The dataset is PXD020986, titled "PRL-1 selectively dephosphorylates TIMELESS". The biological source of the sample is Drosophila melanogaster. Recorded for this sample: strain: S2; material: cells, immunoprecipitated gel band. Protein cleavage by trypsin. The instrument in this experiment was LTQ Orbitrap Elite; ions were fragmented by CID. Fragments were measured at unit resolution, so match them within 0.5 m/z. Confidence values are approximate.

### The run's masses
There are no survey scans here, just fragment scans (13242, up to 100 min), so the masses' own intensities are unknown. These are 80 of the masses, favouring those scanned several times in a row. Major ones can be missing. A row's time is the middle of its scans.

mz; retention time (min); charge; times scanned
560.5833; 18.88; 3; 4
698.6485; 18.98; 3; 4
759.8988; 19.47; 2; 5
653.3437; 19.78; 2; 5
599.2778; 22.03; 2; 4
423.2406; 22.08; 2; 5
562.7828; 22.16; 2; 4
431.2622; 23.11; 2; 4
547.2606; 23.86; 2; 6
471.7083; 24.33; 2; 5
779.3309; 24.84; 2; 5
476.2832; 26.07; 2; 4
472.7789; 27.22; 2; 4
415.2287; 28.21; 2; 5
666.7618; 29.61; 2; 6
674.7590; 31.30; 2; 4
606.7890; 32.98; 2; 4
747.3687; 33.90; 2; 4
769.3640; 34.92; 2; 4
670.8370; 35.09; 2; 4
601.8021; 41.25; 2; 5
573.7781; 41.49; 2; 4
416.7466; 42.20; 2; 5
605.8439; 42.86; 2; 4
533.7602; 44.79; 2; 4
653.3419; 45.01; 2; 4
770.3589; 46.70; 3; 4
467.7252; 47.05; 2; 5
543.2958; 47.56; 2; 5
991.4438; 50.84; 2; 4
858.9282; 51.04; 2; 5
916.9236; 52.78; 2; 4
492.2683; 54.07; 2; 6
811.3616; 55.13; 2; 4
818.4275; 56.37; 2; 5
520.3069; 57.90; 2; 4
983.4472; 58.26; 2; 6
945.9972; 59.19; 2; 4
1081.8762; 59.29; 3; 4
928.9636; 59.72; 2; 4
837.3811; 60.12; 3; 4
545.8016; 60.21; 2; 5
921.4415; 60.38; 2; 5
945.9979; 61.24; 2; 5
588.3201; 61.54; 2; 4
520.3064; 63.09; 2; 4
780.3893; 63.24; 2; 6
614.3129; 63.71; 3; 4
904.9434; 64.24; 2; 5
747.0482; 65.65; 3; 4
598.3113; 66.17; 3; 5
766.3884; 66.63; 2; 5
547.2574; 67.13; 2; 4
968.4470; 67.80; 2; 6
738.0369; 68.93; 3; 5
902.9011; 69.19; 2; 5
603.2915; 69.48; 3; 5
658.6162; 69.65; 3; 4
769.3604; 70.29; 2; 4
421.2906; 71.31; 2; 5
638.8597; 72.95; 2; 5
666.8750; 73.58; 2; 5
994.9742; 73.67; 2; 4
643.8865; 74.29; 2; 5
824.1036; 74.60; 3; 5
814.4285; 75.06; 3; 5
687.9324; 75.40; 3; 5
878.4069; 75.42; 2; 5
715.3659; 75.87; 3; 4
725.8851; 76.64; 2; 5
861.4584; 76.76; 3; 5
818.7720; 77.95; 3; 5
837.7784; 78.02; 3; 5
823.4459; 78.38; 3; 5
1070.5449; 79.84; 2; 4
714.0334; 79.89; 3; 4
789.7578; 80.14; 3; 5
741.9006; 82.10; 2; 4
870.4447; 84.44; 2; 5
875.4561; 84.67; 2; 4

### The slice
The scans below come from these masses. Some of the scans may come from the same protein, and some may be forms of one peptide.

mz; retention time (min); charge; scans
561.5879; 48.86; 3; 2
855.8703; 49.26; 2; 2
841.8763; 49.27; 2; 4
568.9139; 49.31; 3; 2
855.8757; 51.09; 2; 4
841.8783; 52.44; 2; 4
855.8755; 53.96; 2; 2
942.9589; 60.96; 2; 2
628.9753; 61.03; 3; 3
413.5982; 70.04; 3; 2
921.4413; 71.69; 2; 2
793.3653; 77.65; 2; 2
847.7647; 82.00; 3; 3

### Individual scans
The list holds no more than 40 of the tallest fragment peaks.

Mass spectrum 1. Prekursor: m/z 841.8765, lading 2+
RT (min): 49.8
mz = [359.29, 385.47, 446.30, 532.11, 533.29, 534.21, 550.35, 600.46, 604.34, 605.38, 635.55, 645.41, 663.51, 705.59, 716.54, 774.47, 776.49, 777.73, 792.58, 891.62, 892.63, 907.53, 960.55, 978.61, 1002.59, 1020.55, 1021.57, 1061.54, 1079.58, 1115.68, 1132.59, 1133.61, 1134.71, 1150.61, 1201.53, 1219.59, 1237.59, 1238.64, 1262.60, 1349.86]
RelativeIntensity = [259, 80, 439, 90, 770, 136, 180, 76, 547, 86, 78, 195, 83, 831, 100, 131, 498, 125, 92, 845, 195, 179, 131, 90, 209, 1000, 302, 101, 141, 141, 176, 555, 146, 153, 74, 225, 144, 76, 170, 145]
Peak assignments:
  1020.55 y(10)
  891.62 y(9)
  705.59 y(7)
  533.29 y(5)
  1133.61 y(11)
  604.34 y(6)
  776.49 y(8)
  446.30 y(4)
  1021.57 y(10) isotope
  359.29 y(3)
  1219.59 b(12)-H2O
  1002.59 y(10)-H2O
  645.41 b(6)-H2O
  892.63 y(9) isotope
  550.35 b(5)
  907.53 b(8)
  1132.59 b(11)-H2O
  1262.60 y(12)
  1150.61 b(11)
  1134.71 y(11) isotope
  1349.86 y(13)
  1237.59 b(12)
  1079.58 b(10)
  1115.68 y(11)-H2O
  534.21 y(5) isotope
  774.47 b(7)-H2O
  960.55 b(9)-H2O
  1061.54 b(10)-H2O
  792.58 b(7)
  978.61 b(9)
  605.38 y(6) isotope
  663.51 b(6)
  635.55 a(6)
  1238.64 b(12) isotope
Possible identities:
#1 FDASELEDATASSPSR, almost certain

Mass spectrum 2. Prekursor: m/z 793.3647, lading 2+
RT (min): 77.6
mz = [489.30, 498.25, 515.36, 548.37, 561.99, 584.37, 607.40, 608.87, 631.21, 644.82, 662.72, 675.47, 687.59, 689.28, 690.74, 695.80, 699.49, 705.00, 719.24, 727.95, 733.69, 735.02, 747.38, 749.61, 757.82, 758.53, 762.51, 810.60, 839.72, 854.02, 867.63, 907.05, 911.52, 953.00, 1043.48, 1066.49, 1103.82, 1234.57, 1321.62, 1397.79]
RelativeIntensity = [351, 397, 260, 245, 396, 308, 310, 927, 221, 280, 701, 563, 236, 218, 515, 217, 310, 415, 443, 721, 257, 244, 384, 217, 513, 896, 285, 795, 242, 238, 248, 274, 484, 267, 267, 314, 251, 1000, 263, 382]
Peak assignments:
  1234.57 b(10)
  758.53 b(6)-H2O
  810.60 y(7)
  675.47 b(5)
  911.52 y(8)
  1397.79 b(11)
  489.30 b(4)
  584.37 y(5)
  1103.82 b(9)
Possible identities:
#1 IPDYWTPETMYGL, almost certain

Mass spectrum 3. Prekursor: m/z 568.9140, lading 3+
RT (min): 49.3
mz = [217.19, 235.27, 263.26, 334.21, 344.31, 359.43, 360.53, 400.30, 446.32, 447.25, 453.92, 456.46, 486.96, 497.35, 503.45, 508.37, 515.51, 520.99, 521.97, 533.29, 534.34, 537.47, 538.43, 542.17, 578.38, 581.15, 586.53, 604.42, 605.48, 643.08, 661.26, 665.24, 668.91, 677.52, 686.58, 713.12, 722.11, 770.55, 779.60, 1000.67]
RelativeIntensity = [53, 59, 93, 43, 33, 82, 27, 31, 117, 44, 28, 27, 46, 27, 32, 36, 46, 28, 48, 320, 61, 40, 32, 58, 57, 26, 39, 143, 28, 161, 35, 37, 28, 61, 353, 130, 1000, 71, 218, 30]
Against scan 1, this peptide measures about 21.98 Da heavier. Recurring here: scan 1's y(3), y(4), y(5) and y(6).
Peak assignments:
  722.11 y(14)++
  686.58 y(13)++
  533.29 y(5)
  779.60 y(15)++
  643.08 y(12)++
  604.42 y(6)
  713.12 y(14)-H2O++
  446.32 y(4)
  263.26 b(2)
  359.43 y(3)
  534.34 y(5) isotope
  235.27 a(2)
  521.97 y(10)++
  447.25 y(4) isotope
  334.21 b(3)
  605.48 y(6) isotope
  360.53 y(3) isotope
Possible identities:
#1 FDASELEDATASSPSR with a sodium ion in place of a proton (+21.982 Da) (unlocalised), highly likely

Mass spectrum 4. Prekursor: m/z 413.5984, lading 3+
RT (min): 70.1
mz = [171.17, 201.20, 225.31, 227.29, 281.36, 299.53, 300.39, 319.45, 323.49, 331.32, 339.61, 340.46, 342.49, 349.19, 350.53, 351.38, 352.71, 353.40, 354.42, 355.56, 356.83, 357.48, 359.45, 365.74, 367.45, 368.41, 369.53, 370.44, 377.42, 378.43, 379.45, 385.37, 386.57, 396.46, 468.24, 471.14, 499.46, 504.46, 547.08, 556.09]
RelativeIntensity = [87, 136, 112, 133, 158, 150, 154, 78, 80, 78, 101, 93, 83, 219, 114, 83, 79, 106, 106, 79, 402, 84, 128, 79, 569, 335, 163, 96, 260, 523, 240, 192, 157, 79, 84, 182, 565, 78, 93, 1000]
Peak assignments:
  556.09 y(10)++
  499.46 y(9)++
  471.14 y(8)++
  547.08 b(10)++ or y(10)-H2O++
  396.46 b(4)
  365.74 y(6)++
Possible identities:
#1 KLGPLDKLNLK, highly likely

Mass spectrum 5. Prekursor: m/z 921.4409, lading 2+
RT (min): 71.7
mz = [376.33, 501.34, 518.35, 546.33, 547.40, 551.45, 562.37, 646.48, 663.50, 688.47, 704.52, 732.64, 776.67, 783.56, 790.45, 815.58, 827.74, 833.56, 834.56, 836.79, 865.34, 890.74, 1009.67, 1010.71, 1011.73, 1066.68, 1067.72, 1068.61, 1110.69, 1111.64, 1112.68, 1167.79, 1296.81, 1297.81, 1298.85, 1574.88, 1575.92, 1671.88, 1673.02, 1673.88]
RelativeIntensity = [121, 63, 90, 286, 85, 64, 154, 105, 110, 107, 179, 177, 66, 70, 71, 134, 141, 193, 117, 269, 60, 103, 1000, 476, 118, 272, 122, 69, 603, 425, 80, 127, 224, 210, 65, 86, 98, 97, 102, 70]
Peak assignments:
  1009.67 y(9)
  1110.69 y(10)
  1010.71 y(9) isotope
  1111.64 y(10) isotope
  546.33 b(4)
  836.79 y(14)++
  1296.81 y(11)
  1297.81 y(11) isotope
  833.56 b(6)
  704.52 a(5)
  732.64 b(5)
  827.74 y(14)-H2O++
  815.58 b(6)-H2O
  834.56 b(6) isotope
  1673.02 y(14) isotope
  1575.92 y(13) isotope
  1671.88 y(14)
  518.35 a(4)
  1574.88 y(13)
  547.40 b(4) isotope
  783.56 y(7)
  551.45 y(5)
Possible identities:
#1 (cam)-IPDYWTPETMYGLAK, more likely than not

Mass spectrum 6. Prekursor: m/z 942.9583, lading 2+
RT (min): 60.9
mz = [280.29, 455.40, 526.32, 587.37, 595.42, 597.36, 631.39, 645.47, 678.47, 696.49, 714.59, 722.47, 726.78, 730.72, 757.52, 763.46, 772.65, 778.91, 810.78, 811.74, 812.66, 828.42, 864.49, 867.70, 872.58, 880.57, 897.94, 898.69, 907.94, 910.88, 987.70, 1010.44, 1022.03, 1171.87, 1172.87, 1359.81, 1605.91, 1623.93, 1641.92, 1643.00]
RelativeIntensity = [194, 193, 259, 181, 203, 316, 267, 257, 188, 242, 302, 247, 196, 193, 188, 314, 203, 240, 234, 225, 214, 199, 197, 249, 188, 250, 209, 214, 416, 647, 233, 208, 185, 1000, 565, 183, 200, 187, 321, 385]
Peak assignments: none
Possible identities: not identified

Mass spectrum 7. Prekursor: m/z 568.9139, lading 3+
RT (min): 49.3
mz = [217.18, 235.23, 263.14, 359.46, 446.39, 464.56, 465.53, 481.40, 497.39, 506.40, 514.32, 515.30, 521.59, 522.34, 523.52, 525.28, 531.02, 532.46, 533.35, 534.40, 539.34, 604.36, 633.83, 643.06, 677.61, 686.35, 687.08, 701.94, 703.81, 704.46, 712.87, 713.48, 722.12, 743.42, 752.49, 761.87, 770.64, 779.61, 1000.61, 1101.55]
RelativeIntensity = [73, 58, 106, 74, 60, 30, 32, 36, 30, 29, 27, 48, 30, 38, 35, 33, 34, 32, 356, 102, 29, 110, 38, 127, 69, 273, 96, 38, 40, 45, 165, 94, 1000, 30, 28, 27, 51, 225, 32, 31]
The same precursor as scan 3 and at about the same time. Recurring here: scan 3's b(2), y(5), y(6), y(12)++, y(13)++, y(14)++ and y(15)++.
Peak assignments:
  722.12 y(14)++
  533.35 y(5)
  686.35 y(13)++
  779.61 y(15)++
  712.87 y(14)-H2O++
  643.06 y(12)++
  604.36 y(6)
  263.14 b(2)
  534.40 y(5) isotope
  713.48 b(14)-H2O++ or y(14)-NH3++
  235.23 a(2)
  515.30 y(5)-H2O
  633.83 y(12)-H2O++
  1101.55 b(10)
Possible identities:
#1 FDASELEDATASSPSR and a sodium ion in place of a proton (+21.982 Da), position not fixed by the fragments, highly likely

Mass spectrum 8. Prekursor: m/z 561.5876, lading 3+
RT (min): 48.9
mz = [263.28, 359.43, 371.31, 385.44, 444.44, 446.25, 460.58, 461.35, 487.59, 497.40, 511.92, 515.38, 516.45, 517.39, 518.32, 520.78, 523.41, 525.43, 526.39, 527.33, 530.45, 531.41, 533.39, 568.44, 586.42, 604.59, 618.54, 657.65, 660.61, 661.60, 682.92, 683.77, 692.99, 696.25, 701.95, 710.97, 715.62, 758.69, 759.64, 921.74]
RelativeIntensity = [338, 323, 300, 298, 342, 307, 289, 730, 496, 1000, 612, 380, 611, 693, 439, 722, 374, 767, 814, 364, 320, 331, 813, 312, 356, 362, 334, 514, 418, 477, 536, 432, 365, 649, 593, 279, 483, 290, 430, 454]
Same neutral mass as scan 1, in a different charge state. The peaks in common include scan 1's y(3), y(4) and y(5).
Peak assignments:
  533.39 y(5)
  263.28 b(2)
  359.43 y(3)
  446.25 y(4)
  710.97 y(14)++
Possible identities:
#1 FDASELEDATASSPSR, highly likely

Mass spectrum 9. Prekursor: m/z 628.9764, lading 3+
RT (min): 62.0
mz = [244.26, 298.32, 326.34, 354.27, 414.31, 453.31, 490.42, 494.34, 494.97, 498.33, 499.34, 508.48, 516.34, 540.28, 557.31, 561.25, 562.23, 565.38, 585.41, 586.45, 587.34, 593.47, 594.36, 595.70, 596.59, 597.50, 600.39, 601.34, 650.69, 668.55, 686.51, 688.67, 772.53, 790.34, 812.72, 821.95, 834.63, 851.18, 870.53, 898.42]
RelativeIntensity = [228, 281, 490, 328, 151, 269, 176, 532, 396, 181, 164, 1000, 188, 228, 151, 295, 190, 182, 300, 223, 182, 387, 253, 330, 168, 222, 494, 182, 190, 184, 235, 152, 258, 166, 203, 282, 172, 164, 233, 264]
Peak assignments:
  494.34 y(9)++
  600.39 y(11)++
  585.41 b(6)
  561.25 y(5)
  898.42 b(9)
  686.51 b(7)
  244.26 y(2)
  597.50 b(12)-H2O++
  498.33 b(5) or b(10)++
  414.31 y(4)
  557.31 a(6)
Possible identities:
#1 AHAM(ox)ASTPS(fo)PSEIFAVPK, less likely
#2 AHAM(ox)ASTPSPS(fo)EIFAVPK, less likely
Positional isomers that this scan does not fully resolve.

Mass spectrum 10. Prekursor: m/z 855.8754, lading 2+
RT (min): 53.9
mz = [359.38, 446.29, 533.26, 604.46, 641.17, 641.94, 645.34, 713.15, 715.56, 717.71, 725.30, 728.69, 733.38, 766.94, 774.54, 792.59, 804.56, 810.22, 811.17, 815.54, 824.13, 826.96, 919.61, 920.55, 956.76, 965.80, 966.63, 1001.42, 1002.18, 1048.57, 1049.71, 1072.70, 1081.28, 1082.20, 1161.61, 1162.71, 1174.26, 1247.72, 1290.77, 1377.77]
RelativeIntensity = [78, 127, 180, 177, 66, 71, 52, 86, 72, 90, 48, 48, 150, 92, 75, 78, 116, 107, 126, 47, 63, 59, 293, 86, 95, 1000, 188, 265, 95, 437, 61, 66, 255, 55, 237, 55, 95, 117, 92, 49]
Against scan 8, this peptide measures about 28.00 Da heavier. Recurring here: scan 8's y(3), y(4) and y(5). Shifted by that mass, divided by the ion's charge: that scan's y(14)++ to 725.30.
Peak assignments:
  1048.57 y(10)
  919.61 y(9)
  1161.61 y(11)
  533.26 y(5)
  604.46 y(6)
  733.38 y(7)
  446.29 y(4)
  1247.72 b(12)-H2O
  804.56 y(8)
  1290.77 y(12)
  920.55 y(9) isotope
  792.59 b(7)
  359.38 y(3)
  774.54 b(7)-H2O
  715.56 y(7)-H2O
  1049.71 y(10) isotope
  1162.71 y(11) isotope
  645.34 b(6)-H2O
  1377.77 y(13)
  725.30 y(14)++
Possible identities:
#1 FDASELEDAT(fo)ASSPSR, highly likely

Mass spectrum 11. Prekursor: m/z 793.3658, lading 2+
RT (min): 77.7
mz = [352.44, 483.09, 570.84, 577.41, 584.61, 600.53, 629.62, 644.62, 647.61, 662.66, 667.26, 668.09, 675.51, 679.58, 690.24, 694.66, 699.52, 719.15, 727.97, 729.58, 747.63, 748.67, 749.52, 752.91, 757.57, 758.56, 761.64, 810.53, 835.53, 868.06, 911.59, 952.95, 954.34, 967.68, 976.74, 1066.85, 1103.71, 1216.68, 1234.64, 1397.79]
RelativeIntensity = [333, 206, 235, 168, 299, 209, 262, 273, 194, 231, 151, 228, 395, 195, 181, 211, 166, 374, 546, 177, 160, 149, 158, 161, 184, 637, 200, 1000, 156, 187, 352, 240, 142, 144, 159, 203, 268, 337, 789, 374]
Same precursor as scan 2 and at about the same time. Recurring here: scan 2's b(5), b(9), b(10), b(11), y(5), y(7) and y(8).
Peak assignments:
  810.53 y(7)
  1234.64 b(10)
  758.56 b(6)-H2O
  675.51 b(5)
  1397.79 b(11)
  911.59 y(8)
  1216.68 b(10)-H2O
  352.44 y(3)
  584.61 y(5)
  1103.71 b(9)
Possible identities:
#1 IPDYWTPETMYGL, almost certain

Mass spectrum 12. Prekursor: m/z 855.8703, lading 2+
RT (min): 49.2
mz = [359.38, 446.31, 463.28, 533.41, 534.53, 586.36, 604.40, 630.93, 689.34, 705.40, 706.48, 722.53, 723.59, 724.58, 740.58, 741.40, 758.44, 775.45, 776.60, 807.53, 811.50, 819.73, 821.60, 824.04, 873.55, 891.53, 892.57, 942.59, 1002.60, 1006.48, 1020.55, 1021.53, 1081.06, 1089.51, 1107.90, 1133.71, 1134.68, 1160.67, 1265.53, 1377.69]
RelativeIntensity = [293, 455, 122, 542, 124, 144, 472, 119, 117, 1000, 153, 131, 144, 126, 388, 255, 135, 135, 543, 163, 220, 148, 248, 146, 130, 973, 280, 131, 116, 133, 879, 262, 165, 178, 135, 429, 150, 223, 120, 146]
The same precursor as scan 10, but 5 min earlier. A modification may sit on another residue here, which would move the fragments between the two sites. Shared peaks include scan 10's y(3), y(4), y(5), y(6) and y(13).
Peak assignments:
  705.40 y(7)
  891.53 y(9)
  1020.55 y(10)
  776.60 y(8)
  533.41 y(5)
  604.40 y(6)
  446.31 y(4)
  1133.71 y(11)
  359.38 y(3)
  892.57 y(9) isotope
  1021.53 y(10) isotope
  1089.51 b(10)-H2O
  706.48 y(7) isotope
  1134.68 y(11) isotope
  1377.69 y(13)
  586.36 y(6)-H2O
  758.44 y(8)-H2O
  1006.48 b(9)
  873.55 y(9)-H2O
  534.53 y(5) isotope
  1265.53 b(12)
  689.34 y(13)++
  1002.60 y(10)-H2O
Possible identities:
#1 FDAS(fo)ELEDATASSPSR, highly likely

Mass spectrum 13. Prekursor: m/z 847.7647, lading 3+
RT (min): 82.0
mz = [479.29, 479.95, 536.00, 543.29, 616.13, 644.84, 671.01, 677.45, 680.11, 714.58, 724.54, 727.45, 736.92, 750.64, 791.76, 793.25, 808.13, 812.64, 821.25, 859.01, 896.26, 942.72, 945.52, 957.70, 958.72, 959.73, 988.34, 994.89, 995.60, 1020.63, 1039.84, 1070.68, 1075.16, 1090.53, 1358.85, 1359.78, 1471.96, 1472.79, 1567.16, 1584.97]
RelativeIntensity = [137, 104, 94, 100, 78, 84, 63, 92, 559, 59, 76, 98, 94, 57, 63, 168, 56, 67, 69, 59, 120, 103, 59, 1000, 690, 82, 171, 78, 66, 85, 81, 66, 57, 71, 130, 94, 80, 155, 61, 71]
Peak assignments:
  957.70 y(9)
  958.72 y(9) isotope
  680.11 b(13)++
  793.25 b(15)++
  479.29 y(9)++
  1358.85 b(13)
  727.45 b(14)-H2O++
  536.00 y(10)++
  1359.78 b(13) isotope
  1039.84 b(20)-H2O++
  1471.96 b(14)
  1584.97 b(15)
  1070.68 y(10)
  671.01 b(13)-H2O++
  714.58 y(7)-NH3
  1075.16 b(21)-H2O++
Possible identities:
#1 SLDVDLGDTEELALIPEVDAAVEK, about even

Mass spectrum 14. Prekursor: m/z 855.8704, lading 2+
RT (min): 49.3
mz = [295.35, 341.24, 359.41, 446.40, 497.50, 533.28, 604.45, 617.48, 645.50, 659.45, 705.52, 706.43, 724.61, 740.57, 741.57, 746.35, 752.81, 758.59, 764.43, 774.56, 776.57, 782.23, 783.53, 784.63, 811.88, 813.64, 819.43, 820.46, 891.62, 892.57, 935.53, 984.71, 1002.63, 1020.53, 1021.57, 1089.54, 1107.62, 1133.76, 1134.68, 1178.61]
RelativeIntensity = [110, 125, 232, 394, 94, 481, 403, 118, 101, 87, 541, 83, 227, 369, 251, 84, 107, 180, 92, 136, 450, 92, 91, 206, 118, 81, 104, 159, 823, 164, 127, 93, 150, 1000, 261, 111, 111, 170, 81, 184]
The same precursor as scan 12 and at about the same time. Shared peaks include that scan's y(4), y(5), y(6), y(7), y(8), y(9), y(10) and y(11).
Peak assignments:
  1020.53 y(10)
  891.62 y(9)
  705.52 y(7)
  533.28 y(5)
  776.57 y(8)
  604.45 y(6)
  446.40 y(4)
  1021.57 y(10) isotope
  359.41 y(3)
  1178.61 b(11)
  1133.76 y(11)
  892.57 y(9) isotope
  820.46 b(7)
  1002.63 y(10)-H2O
  935.53 b(8)
  1089.54 b(10)-H2O
  1107.62 b(10)
  706.43 y(7) isotope
  1134.68 y(11) isotope
Possible identities:
#1 FDAS(fo)ELEDATASSPSR, more likely than not
#2 (fo)-FDASELEDATASSPSR, less likely
Positional isomers that this scan does not fully resolve.

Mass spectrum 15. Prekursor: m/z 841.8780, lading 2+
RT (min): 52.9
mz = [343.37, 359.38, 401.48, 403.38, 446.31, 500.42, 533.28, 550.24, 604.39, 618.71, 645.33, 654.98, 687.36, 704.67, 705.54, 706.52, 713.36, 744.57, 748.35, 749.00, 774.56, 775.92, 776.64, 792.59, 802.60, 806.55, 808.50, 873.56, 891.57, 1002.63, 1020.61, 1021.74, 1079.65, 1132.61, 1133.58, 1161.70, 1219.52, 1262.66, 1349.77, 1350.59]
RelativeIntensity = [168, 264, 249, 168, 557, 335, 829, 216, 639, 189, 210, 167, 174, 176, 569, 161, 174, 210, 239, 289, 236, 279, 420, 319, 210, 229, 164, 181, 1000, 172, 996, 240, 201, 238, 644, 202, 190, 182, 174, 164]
The same neutral mass as scan 8, in a different charge state, but 4 min later. Recurring here: scan 8's y(3), y(4) and y(5).
Peak assignments:
  891.57 y(9)
  1020.61 y(10)
  533.28 y(5)
  1133.58 y(11)
  604.39 y(6)
  705.54 y(7)
  446.31 y(4)
  776.64 y(8)
  792.59 b(7)
  359.38 y(3)
  1021.74 y(10) isotope
  1132.61 b(11)-H2O
  774.56 b(7)-H2O
  550.24 b(5)
  645.33 b(6)-H2O
  1079.65 b(10)
  1219.52 b(12)-H2O
  1262.66 y(12)
  873.56 y(9)-H2O
  1349.77 y(13)
  1002.63 y(10)-H2O
  403.38 b(4)-H2O
  1350.59 y(13) isotope
  706.52 y(7) isotope
Possible identities:
#1 FDASELEDATASSPSR, almost certain

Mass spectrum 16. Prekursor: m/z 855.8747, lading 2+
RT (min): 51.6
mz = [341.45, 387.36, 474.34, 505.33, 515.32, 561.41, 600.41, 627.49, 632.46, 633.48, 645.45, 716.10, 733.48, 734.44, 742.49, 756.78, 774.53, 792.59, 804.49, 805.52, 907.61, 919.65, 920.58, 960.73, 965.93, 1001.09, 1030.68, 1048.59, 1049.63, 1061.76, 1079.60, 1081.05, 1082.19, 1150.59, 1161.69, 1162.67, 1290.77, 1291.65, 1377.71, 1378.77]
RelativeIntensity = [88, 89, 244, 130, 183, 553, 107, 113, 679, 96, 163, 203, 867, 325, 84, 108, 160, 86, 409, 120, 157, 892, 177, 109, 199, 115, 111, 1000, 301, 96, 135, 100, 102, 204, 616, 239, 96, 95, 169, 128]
Same precursor as scan 10, but 2 min earlier. A modification may sit on another residue here, which would move the fragments between the two sites. Shared peaks include scan 10's b(7), y(7), y(8), y(9), y(10), y(11), y(12) and y(13).
Peak assignments:
  1048.59 y(10)
  919.65 y(9)
  733.48 y(7)
  632.46 y(6)
  1161.69 y(11)
  561.41 y(5)
  804.49 y(8)
  734.44 y(7) isotope
  1049.63 y(10) isotope
  474.34 y(4)
  1162.67 y(11) isotope
  1150.59 b(11)
  716.10 y(14)-H2O++
  920.58 y(9) isotope
  1377.71 y(13)
  645.45 b(6)-H2O
  774.53 b(7)-H2O
  907.61 b(8)
  1079.60 b(10)
  1378.77 y(13) isotope
  805.52 y(8) isotope
  1290.77 y(12)
  633.48 y(6) isotope
  1291.65 y(12) isotope
  387.36 y(3)
  792.59 b(7)
Possible identities:
#1 FDASELEDATASSPS(fo)R, about even
#2 FDASELEDATASS(fo)PSR, less likely
Positional isomers that this scan does not fully resolve.

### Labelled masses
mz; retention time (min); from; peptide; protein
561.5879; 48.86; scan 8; FDASELEDATASSPSR; tim
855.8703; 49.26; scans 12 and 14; FDAS(fo)ELEDATASSPSR; tim
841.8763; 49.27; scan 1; FDASELEDATASSPSR; tim
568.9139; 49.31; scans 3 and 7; FDASELEDATASSPSR and a sodium ion in place of a proton (+21.982 Da), position not fixed by the fragments; tim
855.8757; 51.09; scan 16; FDASELEDATASSPS(fo)R (site uncertain); tim
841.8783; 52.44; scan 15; FDASELEDATASSPSR; tim
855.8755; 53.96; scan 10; FDASELEDAT(fo)ASSPSR; tim
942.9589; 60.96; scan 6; unassigned; -
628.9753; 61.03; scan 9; AHAM(ox)ASTPS(fo)PSEIFAVPK (only a guess); tim, if the peptide is right
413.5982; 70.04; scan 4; KLGPLDKLNLK; tim
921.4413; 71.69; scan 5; (cam)-IPDYWTPETMYGLAK (uncertain); tim, if the peptide is right
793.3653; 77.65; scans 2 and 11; IPDYWTPETMYGL; tim
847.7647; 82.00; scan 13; SLDVDLGDTEELALIPEVDAAVEK (uncertain); tim, if the peptide is right

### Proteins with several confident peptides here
- Scans 1, 2, 3, 4, 7, 8, 10, 11, 12, 14, 15 and 16: 3 peptides of Protein timeless (tim, P49021). These scans cover residues 1092-1104 and 1107-1133 of its 1398 residues. Scans 5, 9 and 13 may belong here too.